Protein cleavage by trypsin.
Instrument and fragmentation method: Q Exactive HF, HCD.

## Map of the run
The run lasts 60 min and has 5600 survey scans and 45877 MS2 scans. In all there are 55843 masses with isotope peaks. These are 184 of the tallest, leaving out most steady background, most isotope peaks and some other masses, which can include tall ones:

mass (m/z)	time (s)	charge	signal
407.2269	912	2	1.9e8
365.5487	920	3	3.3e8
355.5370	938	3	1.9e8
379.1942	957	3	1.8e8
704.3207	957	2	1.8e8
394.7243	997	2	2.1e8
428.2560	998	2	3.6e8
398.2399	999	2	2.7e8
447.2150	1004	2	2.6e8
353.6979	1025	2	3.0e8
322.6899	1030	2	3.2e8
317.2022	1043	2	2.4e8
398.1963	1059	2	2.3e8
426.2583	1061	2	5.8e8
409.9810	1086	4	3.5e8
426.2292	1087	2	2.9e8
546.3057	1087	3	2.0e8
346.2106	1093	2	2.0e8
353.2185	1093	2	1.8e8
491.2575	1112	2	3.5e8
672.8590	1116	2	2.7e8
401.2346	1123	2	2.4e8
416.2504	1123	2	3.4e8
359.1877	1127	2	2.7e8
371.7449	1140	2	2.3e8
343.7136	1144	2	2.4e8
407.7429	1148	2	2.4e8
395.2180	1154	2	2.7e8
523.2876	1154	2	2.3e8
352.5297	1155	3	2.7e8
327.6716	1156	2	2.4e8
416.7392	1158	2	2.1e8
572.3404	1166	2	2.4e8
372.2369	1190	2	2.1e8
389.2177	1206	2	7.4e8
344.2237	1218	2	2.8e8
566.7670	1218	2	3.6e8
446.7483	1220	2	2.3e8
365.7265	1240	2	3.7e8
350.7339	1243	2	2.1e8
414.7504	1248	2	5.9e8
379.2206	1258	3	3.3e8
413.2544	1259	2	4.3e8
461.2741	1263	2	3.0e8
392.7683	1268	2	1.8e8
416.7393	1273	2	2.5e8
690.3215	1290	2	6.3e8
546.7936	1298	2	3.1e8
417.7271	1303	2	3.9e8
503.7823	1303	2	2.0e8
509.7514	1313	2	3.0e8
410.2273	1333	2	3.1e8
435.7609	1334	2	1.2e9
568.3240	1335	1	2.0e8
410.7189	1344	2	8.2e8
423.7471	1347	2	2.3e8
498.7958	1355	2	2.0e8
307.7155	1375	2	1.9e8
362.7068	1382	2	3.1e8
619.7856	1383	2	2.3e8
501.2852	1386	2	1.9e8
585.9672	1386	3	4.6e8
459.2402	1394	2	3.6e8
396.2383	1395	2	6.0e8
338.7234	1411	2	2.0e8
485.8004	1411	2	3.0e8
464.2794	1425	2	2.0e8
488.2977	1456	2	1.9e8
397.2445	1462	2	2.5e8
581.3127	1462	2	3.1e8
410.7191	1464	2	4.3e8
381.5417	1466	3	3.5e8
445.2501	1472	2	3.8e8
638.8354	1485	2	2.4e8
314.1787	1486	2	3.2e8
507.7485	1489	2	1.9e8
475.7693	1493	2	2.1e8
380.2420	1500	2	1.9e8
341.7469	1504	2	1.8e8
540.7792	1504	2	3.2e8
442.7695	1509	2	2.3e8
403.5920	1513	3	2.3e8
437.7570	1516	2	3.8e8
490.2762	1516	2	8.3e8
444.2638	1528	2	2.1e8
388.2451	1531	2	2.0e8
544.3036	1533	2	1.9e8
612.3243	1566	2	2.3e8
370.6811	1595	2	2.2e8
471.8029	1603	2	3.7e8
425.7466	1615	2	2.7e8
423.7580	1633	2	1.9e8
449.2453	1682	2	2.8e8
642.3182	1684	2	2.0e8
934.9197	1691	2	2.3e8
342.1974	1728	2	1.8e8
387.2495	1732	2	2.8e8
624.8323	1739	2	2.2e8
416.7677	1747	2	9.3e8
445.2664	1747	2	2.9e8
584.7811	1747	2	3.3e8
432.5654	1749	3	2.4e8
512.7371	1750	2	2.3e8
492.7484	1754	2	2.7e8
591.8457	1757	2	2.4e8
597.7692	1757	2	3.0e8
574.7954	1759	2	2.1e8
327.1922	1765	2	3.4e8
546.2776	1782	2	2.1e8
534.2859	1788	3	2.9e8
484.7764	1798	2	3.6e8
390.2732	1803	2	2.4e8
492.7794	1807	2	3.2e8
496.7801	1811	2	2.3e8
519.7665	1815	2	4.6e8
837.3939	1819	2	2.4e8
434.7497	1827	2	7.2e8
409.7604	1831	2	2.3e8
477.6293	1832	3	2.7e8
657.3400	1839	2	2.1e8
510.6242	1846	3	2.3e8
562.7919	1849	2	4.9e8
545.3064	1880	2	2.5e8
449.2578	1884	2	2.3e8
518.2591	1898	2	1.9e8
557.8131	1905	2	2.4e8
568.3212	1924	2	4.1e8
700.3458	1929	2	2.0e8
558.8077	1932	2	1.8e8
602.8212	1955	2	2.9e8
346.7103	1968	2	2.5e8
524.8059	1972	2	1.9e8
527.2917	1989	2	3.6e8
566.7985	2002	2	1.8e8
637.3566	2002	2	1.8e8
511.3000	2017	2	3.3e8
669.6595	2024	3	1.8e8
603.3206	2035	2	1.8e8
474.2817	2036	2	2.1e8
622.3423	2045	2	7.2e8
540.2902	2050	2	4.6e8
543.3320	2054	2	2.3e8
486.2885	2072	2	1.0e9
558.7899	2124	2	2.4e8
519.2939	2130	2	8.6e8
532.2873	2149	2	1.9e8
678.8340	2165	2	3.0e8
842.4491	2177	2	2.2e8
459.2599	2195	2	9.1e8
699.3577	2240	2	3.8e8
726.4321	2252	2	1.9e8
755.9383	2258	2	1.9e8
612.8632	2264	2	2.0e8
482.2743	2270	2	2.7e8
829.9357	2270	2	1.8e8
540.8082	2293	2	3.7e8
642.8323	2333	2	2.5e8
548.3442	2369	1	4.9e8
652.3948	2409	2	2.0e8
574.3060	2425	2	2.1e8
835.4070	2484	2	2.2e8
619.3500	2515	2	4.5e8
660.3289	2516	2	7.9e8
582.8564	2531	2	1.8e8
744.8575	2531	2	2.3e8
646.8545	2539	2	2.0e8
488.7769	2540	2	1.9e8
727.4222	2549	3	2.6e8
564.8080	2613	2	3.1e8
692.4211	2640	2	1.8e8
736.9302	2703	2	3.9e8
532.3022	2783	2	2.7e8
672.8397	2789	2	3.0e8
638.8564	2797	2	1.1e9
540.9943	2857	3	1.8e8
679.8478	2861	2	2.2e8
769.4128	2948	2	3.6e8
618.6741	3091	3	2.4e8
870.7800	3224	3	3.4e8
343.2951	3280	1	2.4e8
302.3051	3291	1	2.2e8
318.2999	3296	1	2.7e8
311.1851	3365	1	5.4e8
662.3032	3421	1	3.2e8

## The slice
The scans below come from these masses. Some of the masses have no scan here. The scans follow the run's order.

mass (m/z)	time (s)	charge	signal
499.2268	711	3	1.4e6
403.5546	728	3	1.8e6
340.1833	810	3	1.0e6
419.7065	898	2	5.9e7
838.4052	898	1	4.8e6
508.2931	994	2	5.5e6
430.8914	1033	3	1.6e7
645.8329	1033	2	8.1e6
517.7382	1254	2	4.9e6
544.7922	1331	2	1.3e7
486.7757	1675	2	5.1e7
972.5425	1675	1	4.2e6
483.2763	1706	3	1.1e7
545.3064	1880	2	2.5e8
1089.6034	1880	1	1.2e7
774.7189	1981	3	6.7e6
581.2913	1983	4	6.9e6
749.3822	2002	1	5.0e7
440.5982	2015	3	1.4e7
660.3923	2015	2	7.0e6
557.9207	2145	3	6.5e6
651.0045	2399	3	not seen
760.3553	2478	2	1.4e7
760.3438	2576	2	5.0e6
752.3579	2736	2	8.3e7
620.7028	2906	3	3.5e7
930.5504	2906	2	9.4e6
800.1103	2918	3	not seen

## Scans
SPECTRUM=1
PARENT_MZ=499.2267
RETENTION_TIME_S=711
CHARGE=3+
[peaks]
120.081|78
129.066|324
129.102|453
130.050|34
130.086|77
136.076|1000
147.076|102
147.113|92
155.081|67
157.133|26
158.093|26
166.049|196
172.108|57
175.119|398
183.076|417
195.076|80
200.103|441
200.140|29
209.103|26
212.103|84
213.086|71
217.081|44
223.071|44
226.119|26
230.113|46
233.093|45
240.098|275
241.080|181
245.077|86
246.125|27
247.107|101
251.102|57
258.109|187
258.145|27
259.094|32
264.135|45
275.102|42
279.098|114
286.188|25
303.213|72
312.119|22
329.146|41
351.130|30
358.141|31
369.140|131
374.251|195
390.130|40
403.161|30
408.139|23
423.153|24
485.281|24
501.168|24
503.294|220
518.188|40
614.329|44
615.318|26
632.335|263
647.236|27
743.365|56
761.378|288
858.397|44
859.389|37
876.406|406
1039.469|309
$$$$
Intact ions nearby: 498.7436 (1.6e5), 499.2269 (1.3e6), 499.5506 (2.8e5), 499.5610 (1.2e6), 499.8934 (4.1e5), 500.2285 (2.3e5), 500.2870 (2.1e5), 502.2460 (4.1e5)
Top hit: AQEQYDEEEAKR
Reliability: high, 99%
Labelled peaks: Imm-Y at 136.076, y(1)-NH3 at 158.093, a(2) at 172.108, y(1) at 175.119, b(2)-NH3 at 183.076, b(2) at 200.103, int. AK at 200.140, int. DE-CO at 217.081, int. QE-CO at 230.113, int. QE-H2O at 240.098, int. EE-H2O at 241.080, int. DE at 245.077, int. YD-CO at 251.102, int. QE at 258.109, int. EE at 259.094, int. YD at 279.098, y(2)-NH3 at 286.188, y(2) at 303.213, b(3)-NH3 at 312.119, b(3) at 329.146, y(3) at 374.251, int. YDE-H2O at 390.130, int. YDE at 408.139, y(4)-H2O at 485.281, y(4) at 503.294, y(5)-H2O at 614.329, y(5) at 632.335, y(6)-H2O at 743.365, y(6) at 761.378, y(7)-H2O at 858.397, y(7) at 876.406, y(8) at 1039.469

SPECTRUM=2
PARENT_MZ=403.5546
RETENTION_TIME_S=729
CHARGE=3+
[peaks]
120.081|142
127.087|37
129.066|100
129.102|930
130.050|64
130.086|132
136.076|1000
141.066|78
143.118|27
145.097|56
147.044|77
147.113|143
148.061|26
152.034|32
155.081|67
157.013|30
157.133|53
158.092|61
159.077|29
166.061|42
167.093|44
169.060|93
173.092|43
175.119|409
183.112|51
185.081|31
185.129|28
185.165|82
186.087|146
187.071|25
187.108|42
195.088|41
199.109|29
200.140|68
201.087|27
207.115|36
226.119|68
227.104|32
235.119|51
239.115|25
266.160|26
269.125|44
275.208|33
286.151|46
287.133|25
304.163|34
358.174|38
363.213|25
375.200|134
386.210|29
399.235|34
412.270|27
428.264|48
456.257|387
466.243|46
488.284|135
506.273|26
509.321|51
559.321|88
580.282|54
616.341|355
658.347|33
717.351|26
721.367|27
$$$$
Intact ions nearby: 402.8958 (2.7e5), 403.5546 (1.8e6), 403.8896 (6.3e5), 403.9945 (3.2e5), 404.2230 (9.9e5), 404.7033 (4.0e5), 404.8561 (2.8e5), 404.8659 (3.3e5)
Top hit: REIGHGALAER
Reliability: fairly high, 95%
Lower-ranked matches: RELGHGALAER, very low, 5%
Labelled peaks under the best match: y(1)-NH3 at 158.092, y(1) at 175.119, b(2)-NH3 at 269.125, b(2) at 286.151, y(2)-NH3 at 287.133, y(2) at 304.163, y(3)-NH3 at 358.174, y(3) at 375.200, b(3) at 399.235, a(4) at 428.264, b(4) at 456.257, y(4) at 488.284, y(5) at 559.321, y(6) at 616.341, b(7) at 721.367

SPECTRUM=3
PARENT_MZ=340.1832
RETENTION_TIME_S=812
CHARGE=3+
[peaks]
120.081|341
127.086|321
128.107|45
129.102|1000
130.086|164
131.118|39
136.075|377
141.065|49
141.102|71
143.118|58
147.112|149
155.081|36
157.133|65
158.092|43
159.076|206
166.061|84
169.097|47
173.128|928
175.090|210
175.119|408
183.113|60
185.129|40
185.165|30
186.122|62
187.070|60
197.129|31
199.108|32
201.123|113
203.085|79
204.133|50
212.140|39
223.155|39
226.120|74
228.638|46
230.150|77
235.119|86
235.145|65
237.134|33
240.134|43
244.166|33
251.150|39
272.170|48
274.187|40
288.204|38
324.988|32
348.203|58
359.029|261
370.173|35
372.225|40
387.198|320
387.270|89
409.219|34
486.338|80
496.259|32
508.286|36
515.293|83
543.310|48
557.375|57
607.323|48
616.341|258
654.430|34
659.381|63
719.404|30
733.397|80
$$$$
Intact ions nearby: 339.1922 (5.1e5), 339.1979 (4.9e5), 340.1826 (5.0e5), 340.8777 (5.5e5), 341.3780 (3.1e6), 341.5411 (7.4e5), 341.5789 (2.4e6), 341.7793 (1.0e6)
Top hit: SLAMTKPDR
Reliability: fairly high, 85%
Lower-ranked matches: another sequence or form, very low, 15%
Labelled peaks: y(1)-NH3 at 158.092, a(2) at 173.128, y(1) at 175.119, b(2)-H2O at 183.113, b(2) at 201.123, a(3) at 244.166, y(3)-NH3 at 370.173, y(3) at 387.198, y(4) at 515.293, y(5) at 616.341

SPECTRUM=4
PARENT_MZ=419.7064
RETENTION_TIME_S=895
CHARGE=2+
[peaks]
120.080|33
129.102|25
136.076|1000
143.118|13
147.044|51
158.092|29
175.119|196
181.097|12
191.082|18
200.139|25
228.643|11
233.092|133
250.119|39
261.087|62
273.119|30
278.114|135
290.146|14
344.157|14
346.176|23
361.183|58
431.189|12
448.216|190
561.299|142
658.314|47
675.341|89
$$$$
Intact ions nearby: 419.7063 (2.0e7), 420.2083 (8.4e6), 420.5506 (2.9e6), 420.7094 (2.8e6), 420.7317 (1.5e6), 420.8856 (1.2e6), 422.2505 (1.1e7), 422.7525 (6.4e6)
Top hit: YNISADR
Reliability: high, 99%
Labelled peaks: Imm-Y at 136.076, y(1)-NH3 at 158.092, y(1) at 175.119, a(2) at 250.119, b(2)-NH3 at 261.087, y(2)-NH3 at 273.119, b(2) at 278.114, y(2) at 290.146, y(3)-NH3 at 344.157, y(3) at 361.183, y(4)-NH3 at 431.189, y(4) at 448.216, y(5) at 561.299, y(6)-NH3 at 658.314, y(6) at 675.341

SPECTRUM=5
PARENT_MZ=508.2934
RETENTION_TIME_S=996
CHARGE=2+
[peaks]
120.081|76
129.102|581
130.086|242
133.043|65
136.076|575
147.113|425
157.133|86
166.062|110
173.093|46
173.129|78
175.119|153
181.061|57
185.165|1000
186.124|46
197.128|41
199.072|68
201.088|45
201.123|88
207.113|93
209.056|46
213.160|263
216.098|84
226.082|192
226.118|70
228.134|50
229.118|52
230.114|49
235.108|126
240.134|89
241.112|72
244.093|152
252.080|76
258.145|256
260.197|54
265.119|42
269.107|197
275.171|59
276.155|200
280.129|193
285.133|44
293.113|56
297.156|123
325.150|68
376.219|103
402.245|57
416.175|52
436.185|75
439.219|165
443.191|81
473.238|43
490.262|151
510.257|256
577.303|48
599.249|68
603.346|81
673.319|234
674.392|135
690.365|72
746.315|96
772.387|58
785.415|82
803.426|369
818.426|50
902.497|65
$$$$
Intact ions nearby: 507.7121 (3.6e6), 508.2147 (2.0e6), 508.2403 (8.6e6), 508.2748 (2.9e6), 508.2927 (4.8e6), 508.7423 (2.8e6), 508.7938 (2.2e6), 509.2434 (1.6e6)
Top hit: LVEAINTQK
Reliability: high, 99%
Labelled peaks: y(1)-H2O at 129.102, y(1)-NH3 at 130.086, y(1) at 147.113, a(2) at 185.165, b(2) at 213.160, y(2)-NH3 at 258.145, y(2) at 275.171, y(3) at 376.219, y(4)-NH3 at 473.238, y(4) at 490.262, y(5) at 603.346, y(7)-H2O at 785.415, y(7) at 803.426, y(8) at 902.497

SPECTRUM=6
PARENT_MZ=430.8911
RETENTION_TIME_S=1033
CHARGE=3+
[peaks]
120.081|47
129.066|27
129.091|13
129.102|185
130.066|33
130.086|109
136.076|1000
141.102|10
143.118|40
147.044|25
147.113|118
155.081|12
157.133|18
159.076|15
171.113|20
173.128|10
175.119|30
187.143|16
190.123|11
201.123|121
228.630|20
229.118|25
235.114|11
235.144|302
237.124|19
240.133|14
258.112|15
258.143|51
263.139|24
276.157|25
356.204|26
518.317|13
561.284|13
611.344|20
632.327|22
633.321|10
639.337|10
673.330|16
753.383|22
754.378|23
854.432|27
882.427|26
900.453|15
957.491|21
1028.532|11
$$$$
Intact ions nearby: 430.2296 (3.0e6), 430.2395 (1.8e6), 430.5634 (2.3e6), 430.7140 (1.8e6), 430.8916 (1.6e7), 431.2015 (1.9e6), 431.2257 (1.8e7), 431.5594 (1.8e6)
Top hit: YVAGARPWNEK
Reliability: high, 99%
Labelled peaks: int. AG at 129.066, y(1)-H2O at 129.102, y(2)-NH3++ at 130.066, y(1)-NH3 at 130.086, Imm-Y at 136.076, int. VA-CO at 143.118, y(1) at 147.113, int. VA at 171.113, a(2) at 235.144, y(2)-H2O at 258.143, b(2) at 263.139, y(2) at 276.157, int. AGAR at 356.204, y(5) at 673.330, y(8) at 957.491, y(9) at 1028.532

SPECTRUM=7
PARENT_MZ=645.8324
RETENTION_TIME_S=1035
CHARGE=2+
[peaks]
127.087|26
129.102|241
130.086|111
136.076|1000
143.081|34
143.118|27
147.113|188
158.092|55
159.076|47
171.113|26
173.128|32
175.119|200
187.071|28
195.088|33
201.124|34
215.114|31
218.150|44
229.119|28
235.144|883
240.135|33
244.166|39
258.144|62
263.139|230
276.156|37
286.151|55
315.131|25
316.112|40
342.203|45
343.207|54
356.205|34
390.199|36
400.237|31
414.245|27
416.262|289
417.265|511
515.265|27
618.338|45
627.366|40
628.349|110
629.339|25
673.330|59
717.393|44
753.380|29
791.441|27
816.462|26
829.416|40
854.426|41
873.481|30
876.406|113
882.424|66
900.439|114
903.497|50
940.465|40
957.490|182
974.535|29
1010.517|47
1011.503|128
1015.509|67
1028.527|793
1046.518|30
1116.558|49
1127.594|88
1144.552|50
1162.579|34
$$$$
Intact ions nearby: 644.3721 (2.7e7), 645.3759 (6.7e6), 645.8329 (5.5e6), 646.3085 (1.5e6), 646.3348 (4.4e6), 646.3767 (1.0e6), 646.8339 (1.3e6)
The same neutral mass as scan 6, in a different charge state and at about the same time. Shared peaks include that scan's b(2), y(1), y(2), y(5), y(8) and y(9).
Top hit: YVAGARPWNEK
Reliability: high, 99%
Labelled peaks: y(1)-H2O at 129.102, y(1)-NH3 at 130.086, Imm-Y at 136.076, int. VA-CO at 143.118, y(1) at 147.113, int. VA at 171.113, a(2) at 235.144, y(2)-H2O at 258.144, b(2) at 263.139, y(2) at 276.156, int. AGAR at 356.205, y(3) at 390.199, b(6) at 618.338, y(5) at 673.330, y(8)-NH3 at 940.465, y(8) at 957.490, y(9)-H2O at 1010.517, y(9)-NH3 at 1011.503, b(9) at 1015.509, y(9) at 1028.527, a(10) at 1116.558, y(10) at 1127.594, b(10) at 1144.552

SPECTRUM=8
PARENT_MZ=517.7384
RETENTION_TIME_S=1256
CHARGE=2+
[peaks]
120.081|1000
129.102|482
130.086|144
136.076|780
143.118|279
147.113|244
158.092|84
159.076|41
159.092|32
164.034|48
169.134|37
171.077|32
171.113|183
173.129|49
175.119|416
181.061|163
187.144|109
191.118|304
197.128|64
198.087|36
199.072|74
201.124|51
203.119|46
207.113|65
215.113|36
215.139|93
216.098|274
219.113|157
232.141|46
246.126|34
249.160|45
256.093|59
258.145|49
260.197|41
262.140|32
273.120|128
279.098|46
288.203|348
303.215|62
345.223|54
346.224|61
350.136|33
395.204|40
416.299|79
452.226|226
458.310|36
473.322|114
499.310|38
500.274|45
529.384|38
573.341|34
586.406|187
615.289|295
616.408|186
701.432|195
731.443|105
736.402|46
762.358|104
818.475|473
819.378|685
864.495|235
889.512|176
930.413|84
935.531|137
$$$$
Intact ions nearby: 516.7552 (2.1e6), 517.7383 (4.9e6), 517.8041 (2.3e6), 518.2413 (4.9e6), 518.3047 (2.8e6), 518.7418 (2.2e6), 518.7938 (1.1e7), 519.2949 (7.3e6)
Top hit: SQGFYGYGR
Reliability: high, 99%
Labelled peaks: Imm-F at 120.081, Imm-Y at 136.076, y(1)-NH3 at 158.092, y(1) at 175.119, b(2)-H2O at 198.087, b(2)-NH3 at 199.072, y(2)-NH3 at 215.113, b(2) at 216.098, y(2) at 232.141, b(3)-NH3 at 256.093, b(3) at 273.120, y(3) at 395.204, y(4) at 452.226, y(5) at 615.289, y(6) at 762.358, y(7) at 819.378, y(8)-NH3 at 930.413
Further peaks fit a co-eluting peptide: VAYDLGLRK (2+, m/z 517.80): y(1) at 147.113, b(2) at 171.113, y(2) at 303.215, y(3) at 416.299, y(4) at 473.322, y(5) at 586.406, y(6) at 701.432, y(7) at 864.495, y(8) at 935.531

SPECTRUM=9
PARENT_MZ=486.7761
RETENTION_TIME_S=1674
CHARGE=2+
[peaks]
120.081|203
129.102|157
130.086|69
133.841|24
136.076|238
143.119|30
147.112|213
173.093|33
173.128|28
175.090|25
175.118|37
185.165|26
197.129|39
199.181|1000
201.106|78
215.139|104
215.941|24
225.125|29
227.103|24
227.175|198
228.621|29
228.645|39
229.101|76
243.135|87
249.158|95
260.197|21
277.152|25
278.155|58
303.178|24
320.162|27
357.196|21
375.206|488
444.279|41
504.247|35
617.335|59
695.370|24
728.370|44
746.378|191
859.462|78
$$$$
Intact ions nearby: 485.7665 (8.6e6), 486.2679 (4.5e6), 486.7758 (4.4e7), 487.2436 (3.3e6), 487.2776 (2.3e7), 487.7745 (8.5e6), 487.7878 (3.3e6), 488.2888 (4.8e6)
Top hit: IIELEPMK
Reliability: high, 99%
Labelled peaks: y(1)-H2O at 129.102, y(1)-NH3 at 130.086, y(1) at 147.112, a(2) at 199.181, int. PM-CO at 201.106, int. IE-CO at 215.139, int. IE-H2O at 225.125, int. EP at 227.103, b(2) at 227.175, int. PM at 229.101, int. IE at 243.135, y(2) at 278.155, y(3)-H2O at 357.196, y(3) at 375.206, y(4) at 504.247, y(5) at 617.335, y(6)-H2O at 728.370, y(6) at 746.378, y(7) at 859.462

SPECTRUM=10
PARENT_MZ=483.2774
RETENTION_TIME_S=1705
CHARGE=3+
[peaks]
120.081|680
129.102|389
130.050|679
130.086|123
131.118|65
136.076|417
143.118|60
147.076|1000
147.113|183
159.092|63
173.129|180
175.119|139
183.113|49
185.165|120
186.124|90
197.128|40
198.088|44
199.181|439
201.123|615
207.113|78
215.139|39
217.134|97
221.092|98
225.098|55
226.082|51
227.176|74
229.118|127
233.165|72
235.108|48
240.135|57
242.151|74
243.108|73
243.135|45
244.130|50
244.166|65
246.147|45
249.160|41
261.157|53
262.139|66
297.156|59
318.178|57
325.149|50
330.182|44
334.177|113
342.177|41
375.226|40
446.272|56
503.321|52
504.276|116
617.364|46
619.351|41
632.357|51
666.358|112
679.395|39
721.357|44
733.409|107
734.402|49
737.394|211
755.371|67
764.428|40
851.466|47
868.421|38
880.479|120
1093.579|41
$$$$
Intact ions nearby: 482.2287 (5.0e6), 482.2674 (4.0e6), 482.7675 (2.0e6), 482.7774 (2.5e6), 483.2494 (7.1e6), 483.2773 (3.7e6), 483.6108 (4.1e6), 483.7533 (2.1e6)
Top hit: IIQNVFTEKLDK
Reliability: high, 99%
Labelled peaks: Imm-F at 120.081, y(1)-H2O at 129.102, y(1)-NH3 at 130.086, y(1) at 147.113, a(2) at 199.181, b(2) at 227.176, y(2)-H2O at 244.130, y(2) at 262.139, int. QNV at 342.177, y(3) at 375.226, y(4) at 503.321, y(5) at 632.357, y(6) at 733.409, y(7) at 880.479, y(9) at 1093.579

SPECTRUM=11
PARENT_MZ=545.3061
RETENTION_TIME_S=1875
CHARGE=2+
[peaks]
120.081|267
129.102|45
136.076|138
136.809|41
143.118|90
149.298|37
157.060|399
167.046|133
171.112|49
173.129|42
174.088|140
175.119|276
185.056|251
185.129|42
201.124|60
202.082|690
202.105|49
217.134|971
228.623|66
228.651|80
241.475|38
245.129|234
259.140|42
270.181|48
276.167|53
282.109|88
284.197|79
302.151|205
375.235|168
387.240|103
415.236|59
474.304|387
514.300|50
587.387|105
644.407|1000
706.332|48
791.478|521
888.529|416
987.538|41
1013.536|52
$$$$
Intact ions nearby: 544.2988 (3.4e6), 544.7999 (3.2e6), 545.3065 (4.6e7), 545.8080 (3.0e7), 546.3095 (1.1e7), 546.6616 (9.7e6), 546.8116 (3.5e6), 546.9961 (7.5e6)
Top hit: SNPFGIVVTR
Reliability: high, 99%
Labelled peaks: Imm-F at 120.081, int. GI-CO at 143.118, int. GI at 171.112, int. VT-CO at 173.129, a(2) at 174.088, y(1) at 175.119, b(2)-NH3 at 185.056, int. VT at 201.124, b(2) at 202.082, int. PF-CO at 217.134, int. PF at 245.129, y(2)-NH3 at 259.140, int. GIV at 270.181, y(2) at 276.167, b(3)-NH3 at 282.109, int. PFG at 302.151, y(3) at 375.235, y(7)-H2O++ at 387.240, int. PFGI at 415.236, y(4) at 474.304, int. PFGIV at 514.300, y(5) at 587.387, y(6) at 644.407, y(7) at 791.478, y(8) at 888.529

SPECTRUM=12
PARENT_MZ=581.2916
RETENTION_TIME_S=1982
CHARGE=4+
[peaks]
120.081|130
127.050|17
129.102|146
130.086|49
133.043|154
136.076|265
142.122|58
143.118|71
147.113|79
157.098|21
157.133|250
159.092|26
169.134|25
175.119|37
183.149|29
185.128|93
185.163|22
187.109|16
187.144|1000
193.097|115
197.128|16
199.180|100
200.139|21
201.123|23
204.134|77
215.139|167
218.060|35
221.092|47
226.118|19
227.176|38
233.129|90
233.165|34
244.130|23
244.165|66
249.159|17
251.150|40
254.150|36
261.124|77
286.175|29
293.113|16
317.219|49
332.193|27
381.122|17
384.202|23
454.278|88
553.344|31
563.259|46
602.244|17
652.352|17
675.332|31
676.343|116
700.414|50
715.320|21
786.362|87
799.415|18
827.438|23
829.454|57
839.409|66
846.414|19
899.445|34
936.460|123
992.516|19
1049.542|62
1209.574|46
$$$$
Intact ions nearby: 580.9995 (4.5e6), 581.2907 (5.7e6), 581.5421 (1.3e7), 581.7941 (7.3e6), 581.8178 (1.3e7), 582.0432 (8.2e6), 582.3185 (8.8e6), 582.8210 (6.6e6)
Top hit: TIALDKDDQIC[Carbamidomethyl]GYEFVHLGK
Reliability: high, 99%
Labelled peaks: Imm-F at 120.081, y(1)-H2O at 129.102, y(1)-NH3 at 130.086, Imm-C(cam) at 133.043, Imm-Y at 136.076, y(1) at 147.113, int. IA-CO at 157.133, int. IA at 185.128, y(2)-NH3 at 187.109, a(2) at 187.144, int. GY-CO at 193.097, b(2)-H2O at 197.128, y(2) at 204.134, b(2) at 215.139, int. C[Carbamidomethyl]G at 218.060, int. GY at 221.092, int. DK at 244.130, int. HL at 251.150, b(3) at 286.175, int. YE at 293.113, y(3) at 317.219, int. C[Carbamidomethyl]GY at 381.122, int. FVH at 384.202, y(4) at 454.278, y(5) at 553.344, y(6) at 700.414, y(7) at 829.454, y(8) at 992.516, y(9) at 1049.542, y(10) at 1209.574

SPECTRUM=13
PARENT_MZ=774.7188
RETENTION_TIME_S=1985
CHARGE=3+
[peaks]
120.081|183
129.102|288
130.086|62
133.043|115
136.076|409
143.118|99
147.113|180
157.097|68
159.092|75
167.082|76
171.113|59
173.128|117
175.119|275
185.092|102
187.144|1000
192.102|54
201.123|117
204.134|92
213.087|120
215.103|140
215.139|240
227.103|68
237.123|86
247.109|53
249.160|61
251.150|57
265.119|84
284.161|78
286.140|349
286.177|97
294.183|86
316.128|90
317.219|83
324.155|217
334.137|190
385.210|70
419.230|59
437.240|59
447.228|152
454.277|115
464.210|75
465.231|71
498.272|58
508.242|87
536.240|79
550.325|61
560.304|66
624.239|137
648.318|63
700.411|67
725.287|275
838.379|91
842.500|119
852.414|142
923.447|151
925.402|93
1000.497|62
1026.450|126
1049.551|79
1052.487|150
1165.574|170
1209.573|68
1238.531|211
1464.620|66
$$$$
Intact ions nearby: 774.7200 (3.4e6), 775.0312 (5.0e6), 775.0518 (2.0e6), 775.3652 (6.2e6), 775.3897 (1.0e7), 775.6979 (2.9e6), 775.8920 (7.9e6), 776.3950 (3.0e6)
The same neutral mass as scan 12, in a different charge state and at about the same time. The peaks in common include scan 12's b(3), y(1), y(2), y(3), y(4), y(6), y(9) and y(10).
Top hit: TIALDKDDQIC[Carbamidomethyl]GYEFVHLGK
Reliability: high, 99%
Labelled peaks: Imm-F at 120.081, y(1)-H2O at 129.102, y(1)-NH3 at 130.086, Imm-C(cam) at 133.043, Imm-Y at 136.076, y(1) at 147.113, a(2) at 187.144, y(2) at 204.134, b(2) at 215.139, b(3) at 286.177, y(3) at 317.219, y(4) at 454.277, y(6) at 700.411, b(9) at 1000.497, y(9) at 1049.551, y(10) at 1209.573
Further peaks fit a co-eluting peptide: VDAVLEAGFGSDELK (2+, m/z 775.39): b(2) at 215.103, b(3) at 286.140, b(4) at 385.210, y(6) at 648.318, y(8) at 852.414, y(9) at 923.447, y(10) at 1052.487, y(11) at 1165.574

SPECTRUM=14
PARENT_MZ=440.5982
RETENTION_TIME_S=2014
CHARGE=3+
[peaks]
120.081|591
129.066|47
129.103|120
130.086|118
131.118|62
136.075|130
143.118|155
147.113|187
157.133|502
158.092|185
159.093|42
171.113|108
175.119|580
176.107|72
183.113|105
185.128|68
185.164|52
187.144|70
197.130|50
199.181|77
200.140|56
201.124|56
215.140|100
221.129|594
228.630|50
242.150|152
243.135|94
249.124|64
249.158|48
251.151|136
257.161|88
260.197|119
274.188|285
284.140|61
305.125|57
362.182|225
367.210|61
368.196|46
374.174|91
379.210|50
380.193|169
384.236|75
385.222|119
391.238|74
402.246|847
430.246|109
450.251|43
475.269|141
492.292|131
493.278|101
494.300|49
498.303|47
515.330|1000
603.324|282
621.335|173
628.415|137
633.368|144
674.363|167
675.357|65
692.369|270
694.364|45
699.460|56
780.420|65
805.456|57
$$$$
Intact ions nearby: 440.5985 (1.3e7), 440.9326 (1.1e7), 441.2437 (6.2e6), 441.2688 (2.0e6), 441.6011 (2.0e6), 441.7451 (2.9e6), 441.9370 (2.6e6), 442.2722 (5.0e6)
Top hit: ELHLQALIQVR
Reliability: high, 99%
Labelled peaks: int. AL-CO at 157.133, y(1)-NH3 at 158.092, y(1) at 175.119, int. AL at 185.128, a(2) at 215.140, int. LQ at 242.150, b(2) at 243.135, int. LH at 251.151, y(2)-NH3 at 257.161, y(2) at 274.188, b(3)-H2O at 362.182, int. HLQ at 379.210, b(3) at 380.193, y(3)-H2O at 384.236, y(3)-NH3 at 385.222, y(3) at 402.246, b(4)-H2O at 475.269, int. LHLQ at 492.292, b(4) at 493.278, y(4)-NH3 at 498.303, y(4) at 515.330, b(5)-H2O at 603.324, b(5) at 621.335, y(5) at 628.415, b(6)-H2O at 674.363, b(6) at 692.369, b(7) at 805.456

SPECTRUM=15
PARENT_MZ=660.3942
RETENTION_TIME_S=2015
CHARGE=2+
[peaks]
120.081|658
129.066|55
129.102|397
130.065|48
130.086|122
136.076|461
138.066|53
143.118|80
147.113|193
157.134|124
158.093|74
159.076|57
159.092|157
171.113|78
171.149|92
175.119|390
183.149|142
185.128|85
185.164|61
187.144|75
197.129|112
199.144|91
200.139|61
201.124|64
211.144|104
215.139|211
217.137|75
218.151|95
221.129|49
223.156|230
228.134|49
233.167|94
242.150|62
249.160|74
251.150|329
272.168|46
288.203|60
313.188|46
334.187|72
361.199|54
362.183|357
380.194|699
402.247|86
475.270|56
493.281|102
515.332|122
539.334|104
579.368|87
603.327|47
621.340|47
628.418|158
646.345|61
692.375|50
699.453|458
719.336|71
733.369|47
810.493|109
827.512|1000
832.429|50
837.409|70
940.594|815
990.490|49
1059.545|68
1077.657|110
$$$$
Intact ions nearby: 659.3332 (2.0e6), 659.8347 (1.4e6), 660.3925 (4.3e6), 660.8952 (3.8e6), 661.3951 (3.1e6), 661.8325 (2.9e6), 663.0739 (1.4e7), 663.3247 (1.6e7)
The same neutral mass as scan 14, in a different charge state and at about the same time. Shared peaks include that scan's b(3), b(4), b(5), b(6), y(1), y(3), y(4) and y(5).
Top hit: ELHLQALIQVR
Reliability: high, 99%
Labelled peaks: int. AL-CO at 157.134, y(1)-NH3 at 158.093, y(1) at 175.119, int. AL at 185.128, int. QV-CO at 200.139, a(2) at 215.139, int. LH-CO at 223.156, int. QV at 228.134, int. LQ at 242.150, int. LH at 251.150, int. LQA at 313.188, b(3)-H2O at 362.183, b(3) at 380.194, y(3) at 402.247, b(4)-H2O at 475.270, b(4) at 493.281, y(4) at 515.332, y(9)++ at 539.334, b(5)-H2O at 603.327, b(5) at 621.340, y(5) at 628.418, b(6) at 692.375, y(6) at 699.453, y(7)-NH3 at 810.493, y(7) at 827.512, y(8) at 940.594, y(9) at 1077.657

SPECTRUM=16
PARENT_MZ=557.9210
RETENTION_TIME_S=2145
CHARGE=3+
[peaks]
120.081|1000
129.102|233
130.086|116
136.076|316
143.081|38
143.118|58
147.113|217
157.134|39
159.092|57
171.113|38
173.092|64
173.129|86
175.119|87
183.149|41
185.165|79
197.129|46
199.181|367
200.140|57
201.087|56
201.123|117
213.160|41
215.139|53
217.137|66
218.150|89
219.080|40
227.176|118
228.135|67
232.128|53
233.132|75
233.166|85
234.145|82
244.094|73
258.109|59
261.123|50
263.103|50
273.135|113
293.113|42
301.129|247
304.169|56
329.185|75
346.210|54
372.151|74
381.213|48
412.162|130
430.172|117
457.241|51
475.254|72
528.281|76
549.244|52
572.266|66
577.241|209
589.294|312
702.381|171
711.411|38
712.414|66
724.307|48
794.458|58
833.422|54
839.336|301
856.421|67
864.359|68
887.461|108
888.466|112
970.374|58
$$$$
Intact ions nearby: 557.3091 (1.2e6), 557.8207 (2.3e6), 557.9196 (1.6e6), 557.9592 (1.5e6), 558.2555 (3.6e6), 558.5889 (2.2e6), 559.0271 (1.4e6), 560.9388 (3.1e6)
Top hit: HYEFFDMLNEQAK
Reliability: high, 99%
Labelled peaks: Imm-F at 120.081, y(1)-H2O at 129.102, y(1)-NH3 at 130.086, Imm-Y at 136.076, y(1) at 147.113, y(2)-H2O at 200.140, y(2)-NH3 at 201.123, y(2) at 218.150, int. LN at 228.135, int. NE at 244.094, int. EQ at 258.109, int. FD at 263.103, a(2) at 273.135, int. YE at 293.113, b(2) at 301.129, y(3)-NH3 at 329.185, y(3) at 346.210, int. NEQ at 372.151, b(3)-H2O at 412.162, b(3) at 430.172, y(4)-H2O at 457.241, y(4) at 475.254, a(4) at 549.244, y(5)-NH3 at 572.266, b(4) at 577.241, y(5) at 589.294, y(6) at 702.381, b(5) at 724.307, y(7) at 833.422, b(6) at 839.336, b(7) at 970.374

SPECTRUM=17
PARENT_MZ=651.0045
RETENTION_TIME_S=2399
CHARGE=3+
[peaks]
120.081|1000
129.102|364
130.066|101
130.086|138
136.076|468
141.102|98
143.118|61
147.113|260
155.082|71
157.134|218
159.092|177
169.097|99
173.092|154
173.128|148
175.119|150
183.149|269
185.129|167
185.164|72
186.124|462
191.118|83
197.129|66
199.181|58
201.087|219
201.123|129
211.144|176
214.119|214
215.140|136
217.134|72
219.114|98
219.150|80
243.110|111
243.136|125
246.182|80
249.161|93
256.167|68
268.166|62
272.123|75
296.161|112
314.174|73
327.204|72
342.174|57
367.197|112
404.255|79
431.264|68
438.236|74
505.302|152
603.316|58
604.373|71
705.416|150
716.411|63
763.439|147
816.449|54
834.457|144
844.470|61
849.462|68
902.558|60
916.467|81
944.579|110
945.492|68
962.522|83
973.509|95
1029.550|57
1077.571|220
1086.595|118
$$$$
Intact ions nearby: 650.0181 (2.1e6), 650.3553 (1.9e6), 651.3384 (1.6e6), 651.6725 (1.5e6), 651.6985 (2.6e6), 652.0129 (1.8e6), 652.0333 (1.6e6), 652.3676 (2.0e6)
Top hit: EALAAFVDATQETVTGTVK
Reliability: high, 99%
Labelled peaks: Imm-F at 120.081, y(1)-H2O at 129.102, y(1)-NH3 at 130.086, y(1) at 147.113, a(2) at 173.092, b(2) at 201.087, y(2) at 246.182, int. ALA at 256.167, b(3)-H2O at 296.161, b(3) at 314.174, int. ALAA at 327.204, b(4)-H2O at 367.197, y(4) at 404.255, b(5)-H2O at 438.236, y(5) at 505.302, b(6) at 603.316, y(6) at 604.373, y(7) at 705.416, y(8)-H2O at 816.449, y(8) at 834.457, y(9)-NH3 at 945.492, y(9) at 962.522

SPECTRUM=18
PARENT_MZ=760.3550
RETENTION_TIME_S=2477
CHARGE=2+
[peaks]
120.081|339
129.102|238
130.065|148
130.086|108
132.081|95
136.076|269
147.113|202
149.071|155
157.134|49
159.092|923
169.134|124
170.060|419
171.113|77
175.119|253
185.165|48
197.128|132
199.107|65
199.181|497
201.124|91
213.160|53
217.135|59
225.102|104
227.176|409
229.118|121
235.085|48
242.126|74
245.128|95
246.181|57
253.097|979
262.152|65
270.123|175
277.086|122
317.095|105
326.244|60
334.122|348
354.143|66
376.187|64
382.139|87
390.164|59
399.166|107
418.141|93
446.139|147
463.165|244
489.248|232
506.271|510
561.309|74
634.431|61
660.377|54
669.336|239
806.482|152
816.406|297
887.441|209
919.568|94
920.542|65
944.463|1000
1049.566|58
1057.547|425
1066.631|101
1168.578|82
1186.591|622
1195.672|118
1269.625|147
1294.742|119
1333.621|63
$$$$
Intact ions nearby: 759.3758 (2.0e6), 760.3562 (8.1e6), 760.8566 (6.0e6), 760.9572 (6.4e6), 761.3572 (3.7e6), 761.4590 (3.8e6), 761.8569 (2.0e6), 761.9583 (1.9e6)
Top hit: WM[Oxidation]ELGAFYPFSR
Reliability: high, 99%
Labelled peaks: Imm-F at 120.081, Imm-Y at 136.076, Imm-W at 159.092, int. LG at 171.113, y(1) at 175.119, y(2)-NH3 at 245.128, y(2) at 262.152, b(2)-CH4SO at 270.123, int. M[Oxidation]E at 277.086, b(2) at 334.122, b(3)-CH4SO at 399.166, b(3) at 463.165, y(4)-NH3 at 489.248, y(4) at 506.271, y(5) at 669.336, y(6) at 816.406, y(7) at 887.441, y(8) at 944.463, y(9) at 1057.547, y(10)-H2O at 1168.578, y(10) at 1186.591, y(11)-CH4SO at 1269.625, y(11) at 1333.621
Further peaks fit a co-eluting peptide: IIVEFLGDKFLVK (2+, m/z 760.96): y(1) at 147.113, b(2) at 227.176, y(2) at 246.181, b(3) at 326.244, y(5) at 634.431, y(7) at 806.482, y(8) at 919.568, y(9) at 1066.631, y(10) at 1195.672, y(11) at 1294.742

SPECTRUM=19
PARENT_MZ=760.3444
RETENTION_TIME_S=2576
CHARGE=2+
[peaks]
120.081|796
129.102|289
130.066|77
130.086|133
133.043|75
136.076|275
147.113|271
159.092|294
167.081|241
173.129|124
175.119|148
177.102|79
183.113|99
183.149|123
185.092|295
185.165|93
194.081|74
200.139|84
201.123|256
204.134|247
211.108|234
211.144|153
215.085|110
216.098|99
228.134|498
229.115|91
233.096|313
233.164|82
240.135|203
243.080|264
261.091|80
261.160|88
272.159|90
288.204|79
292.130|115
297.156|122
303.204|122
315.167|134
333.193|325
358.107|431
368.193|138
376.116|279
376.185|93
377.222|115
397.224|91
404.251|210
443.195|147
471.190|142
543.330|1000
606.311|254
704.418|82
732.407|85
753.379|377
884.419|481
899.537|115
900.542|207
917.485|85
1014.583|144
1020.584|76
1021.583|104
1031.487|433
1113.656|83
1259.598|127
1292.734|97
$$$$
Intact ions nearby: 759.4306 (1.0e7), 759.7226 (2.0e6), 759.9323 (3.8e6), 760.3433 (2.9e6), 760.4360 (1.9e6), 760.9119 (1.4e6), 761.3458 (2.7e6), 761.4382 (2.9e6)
Top hit: EMDLFMFSDTVGK
Reliability: high, 99%
Labelled peaks: Imm-F at 120.081, y(1)-H2O at 129.102, y(1)-NH3 at 130.086, y(1) at 147.113, int. TV-CO at 173.129, int. TV-H2O at 183.113, int. TV at 201.123, y(2) at 204.134, a(2) at 233.096, int. LF-CO at 233.164, b(2)-H2O at 243.080, b(2) at 261.091, int. LF at 261.160, y(3) at 303.204, b(3)-H2O at 358.107, b(3) at 376.116, int. DLF at 376.185, y(4) at 404.251, b(4)-H2O at 471.190, y(6) at 606.311, y(7) at 753.379, y(8) at 884.419, y(9) at 1031.487, y(11) at 1259.598

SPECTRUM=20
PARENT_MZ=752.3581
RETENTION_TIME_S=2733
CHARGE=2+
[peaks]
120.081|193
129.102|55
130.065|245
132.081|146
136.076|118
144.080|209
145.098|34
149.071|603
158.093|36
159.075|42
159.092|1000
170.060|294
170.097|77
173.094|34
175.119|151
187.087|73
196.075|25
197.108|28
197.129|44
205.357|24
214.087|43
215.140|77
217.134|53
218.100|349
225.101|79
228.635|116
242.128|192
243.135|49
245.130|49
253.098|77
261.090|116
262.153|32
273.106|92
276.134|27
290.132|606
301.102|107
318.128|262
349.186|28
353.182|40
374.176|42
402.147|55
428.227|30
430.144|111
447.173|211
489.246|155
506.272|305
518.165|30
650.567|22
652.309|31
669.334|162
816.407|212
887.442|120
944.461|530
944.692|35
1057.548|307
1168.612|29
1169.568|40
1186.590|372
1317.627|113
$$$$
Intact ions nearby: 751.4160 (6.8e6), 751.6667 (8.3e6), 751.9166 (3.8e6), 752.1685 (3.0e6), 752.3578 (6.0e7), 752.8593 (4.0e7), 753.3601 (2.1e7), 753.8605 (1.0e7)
Against scan 18, this peptide measures about 15.99 Da lighter. Shared peaks include that scan's y(2), y(4), y(5), y(6), y(7), y(8), y(9) and y(10). Shifted by that mass: scan 18's b(2) to 318.128, b(3) to 447.173, y(11) to 1317.627.
Top hit: WMELGAFYPFSR
Reliability: high, 99%
Labelled peaks: Imm-F at 120.081, Imm-Y at 136.076, y(1)-NH3 at 158.093, Imm-W at 159.092, y(1) at 175.119, int. EL-CO at 215.140, int. PF-CO at 217.134, int. EL at 243.135, int. PF at 245.130, int. ME at 261.090, y(2) at 262.153, int. GAF at 276.134, a(2) at 290.132, b(2) at 318.128, int. MEL at 374.176, b(3) at 447.173, y(4)-NH3 at 489.246, y(4) at 506.272, y(5)-NH3 at 652.309, y(5) at 669.334, y(6) at 816.407, y(7) at 887.442, y(8) at 944.461, y(9) at 1057.548, y(10)-NH3 at 1169.568, y(10) at 1186.590, y(11) at 1317.627

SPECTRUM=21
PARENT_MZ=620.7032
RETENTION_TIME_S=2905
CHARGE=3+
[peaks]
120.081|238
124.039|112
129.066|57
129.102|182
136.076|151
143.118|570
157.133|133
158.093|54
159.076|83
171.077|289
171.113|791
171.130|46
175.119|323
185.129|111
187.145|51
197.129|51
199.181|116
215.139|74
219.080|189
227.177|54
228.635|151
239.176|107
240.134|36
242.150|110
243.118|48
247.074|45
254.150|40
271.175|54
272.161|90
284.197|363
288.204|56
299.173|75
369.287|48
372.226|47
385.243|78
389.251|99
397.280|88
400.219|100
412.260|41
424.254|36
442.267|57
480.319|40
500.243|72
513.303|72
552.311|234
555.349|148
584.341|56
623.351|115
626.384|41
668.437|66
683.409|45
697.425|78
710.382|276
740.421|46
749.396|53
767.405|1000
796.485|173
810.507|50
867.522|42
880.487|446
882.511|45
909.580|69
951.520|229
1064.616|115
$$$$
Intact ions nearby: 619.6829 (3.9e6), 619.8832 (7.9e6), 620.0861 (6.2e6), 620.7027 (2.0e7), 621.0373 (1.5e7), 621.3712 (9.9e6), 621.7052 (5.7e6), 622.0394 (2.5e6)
Top hit: VALITGLQLALGSAYTLR
Reliability: high, 99%
Labelled peaks: Imm-Y at 136.076, a(2) at 143.118, int. AL-CO at 157.133, y(1)-NH3 at 158.093, int. TG at 159.076, b(2) at 171.113, y(1) at 175.119, int. AL at 185.129, int. IT-CO at 187.145, int. IT-H2O at 197.129, int. LI-CO at 199.181, int. IT at 215.139, int. LI at 227.177, int. LQ at 242.150, int. ITG-H2O at 254.150, y(2)-NH3 at 271.175, int. ITG at 272.161, b(3) at 284.197, y(2) at 288.204, int. GLQ at 299.173, a(4) at 369.287, y(3)-NH3 at 372.226, int. LITG at 385.243, y(3) at 389.251, b(4) at 397.280, int. TGLQ at 400.219, b(5)-H2O at 480.319, y(4) at 552.311, b(6) at 555.349, y(5) at 623.351, b(7) at 668.437, y(6) at 710.382, y(7)-H2O at 749.396, y(7) at 767.405, b(8) at 796.485, y(8) at 880.487, b(9) at 909.580, y(9) at 951.520, y(10) at 1064.616

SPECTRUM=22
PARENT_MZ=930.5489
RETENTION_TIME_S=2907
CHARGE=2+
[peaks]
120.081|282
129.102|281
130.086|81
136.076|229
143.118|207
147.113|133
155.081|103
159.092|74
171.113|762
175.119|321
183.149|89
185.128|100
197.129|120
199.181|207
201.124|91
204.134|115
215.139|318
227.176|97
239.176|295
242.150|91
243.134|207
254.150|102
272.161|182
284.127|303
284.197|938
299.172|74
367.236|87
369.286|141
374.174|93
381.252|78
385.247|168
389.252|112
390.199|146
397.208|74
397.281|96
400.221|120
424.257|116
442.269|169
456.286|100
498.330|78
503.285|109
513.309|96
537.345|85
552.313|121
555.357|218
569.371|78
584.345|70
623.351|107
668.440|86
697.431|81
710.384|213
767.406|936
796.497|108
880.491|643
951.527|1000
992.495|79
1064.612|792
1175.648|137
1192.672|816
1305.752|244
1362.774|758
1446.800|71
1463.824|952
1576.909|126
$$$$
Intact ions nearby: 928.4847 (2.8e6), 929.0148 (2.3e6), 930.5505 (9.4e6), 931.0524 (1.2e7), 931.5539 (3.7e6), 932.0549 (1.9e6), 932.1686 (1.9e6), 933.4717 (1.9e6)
The same neutral mass as scan 21, in a different charge state and at about the same time. The peaks in common include that scan's y(3), y(4), y(5), y(6), y(7), y(8), y(9) and y(10).
Top hit: VALITGLQLALGSAYTLR
Reliability: high, 99%
Labelled peaks: Imm-Y at 136.076, a(2) at 143.118, b(2) at 171.113, y(1) at 175.119, int. AL at 185.128, int. IT-H2O at 197.129, int. LI-CO at 199.181, int. IT at 215.139, int. LI at 227.176, int. LQ at 242.150, int. ITG-H2O at 254.150, int. ITG at 272.161, b(3) at 284.197, int. GLQ at 299.172, a(4) at 369.286, int. LITG at 385.247, y(3) at 389.252, b(4) at 397.281, int. TGLQ at 400.221, b(5) at 498.330, b(6)-H2O at 537.345, y(4) at 552.313, y(5) at 623.351, b(7) at 668.440, y(6) at 710.384, y(7) at 767.406, b(8) at 796.497, y(8) at 880.491, y(9) at 951.527, y(10) at 1064.612, y(11)-NH3 at 1175.648, y(11) at 1192.672, y(12) at 1305.752, y(13) at 1362.774, y(14)-NH3 at 1446.800, y(14) at 1463.824, y(15) at 1576.909

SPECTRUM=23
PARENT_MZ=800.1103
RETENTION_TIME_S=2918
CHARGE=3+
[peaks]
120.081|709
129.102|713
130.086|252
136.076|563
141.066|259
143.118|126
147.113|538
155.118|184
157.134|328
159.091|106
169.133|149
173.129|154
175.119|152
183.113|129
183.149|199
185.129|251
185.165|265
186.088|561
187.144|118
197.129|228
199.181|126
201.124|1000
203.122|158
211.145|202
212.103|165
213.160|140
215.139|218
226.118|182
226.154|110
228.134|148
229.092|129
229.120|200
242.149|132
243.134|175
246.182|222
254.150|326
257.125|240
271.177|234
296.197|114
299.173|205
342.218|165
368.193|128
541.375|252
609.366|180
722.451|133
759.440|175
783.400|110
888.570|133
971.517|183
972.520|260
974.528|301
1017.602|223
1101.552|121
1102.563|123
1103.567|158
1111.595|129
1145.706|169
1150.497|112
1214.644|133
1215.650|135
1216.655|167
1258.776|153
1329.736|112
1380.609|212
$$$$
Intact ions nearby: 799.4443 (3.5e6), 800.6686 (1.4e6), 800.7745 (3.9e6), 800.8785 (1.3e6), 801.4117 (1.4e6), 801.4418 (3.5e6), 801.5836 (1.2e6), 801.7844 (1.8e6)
Top hit: GGALASLVGTLELLEPDERDLVK isolated at M+3
Reliability: fairly high, 85%
Lower-ranked matches: another sequence or form, very low, 15%
Labelled peaks: y(1)-H2O at 129.102, y(1)-NH3 at 130.086, y(1) at 147.113, b(3) at 186.088, y(2) at 246.182, a(4) at 271.177, b(4) at 299.173, y(6) at 759.440, y(8) at 971.517, y(8) 13C at 972.520

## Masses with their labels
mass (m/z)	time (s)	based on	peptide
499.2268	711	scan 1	AQEQYDEEEAKR
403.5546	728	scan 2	REIGHGALAER
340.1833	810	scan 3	SLAMTKPDR
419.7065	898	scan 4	YNISADR
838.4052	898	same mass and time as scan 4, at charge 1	YNISADR
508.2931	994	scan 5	LVEAINTQK
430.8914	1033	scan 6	YVAGARPWNEK
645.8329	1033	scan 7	YVAGARPWNEK
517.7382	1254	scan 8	SQGFYGYGR
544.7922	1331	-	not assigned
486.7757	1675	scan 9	IIELEPMK
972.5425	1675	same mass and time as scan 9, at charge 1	IIELEPMK
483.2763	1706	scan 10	IIQNVFTEKLDK
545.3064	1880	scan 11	SNPFGIVVTR
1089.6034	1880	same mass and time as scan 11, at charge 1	SNPFGIVVTR
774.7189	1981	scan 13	TIALDKDDQIC[Carbamidomethyl]GYEFVHLGK
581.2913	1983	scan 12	TIALDKDDQIC[Carbamidomethyl]GYEFVHLGK
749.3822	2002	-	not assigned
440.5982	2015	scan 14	ELHLQALIQVR
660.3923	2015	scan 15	ELHLQALIQVR
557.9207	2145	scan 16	HYEFFDMLNEQAK
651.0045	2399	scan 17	EALAAFVDATQETVTGTVK
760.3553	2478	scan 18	WM[Oxidation]ELGAFYPFSR
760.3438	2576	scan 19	EMDLFMFSDTVGK
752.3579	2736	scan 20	WMELGAFYPFSR
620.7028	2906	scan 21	VALITGLQLALGSAYTLR
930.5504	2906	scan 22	VALITGLQLALGSAYTLR
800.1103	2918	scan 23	GGALASLVGTLELLEPDERDLVK isolated at M+3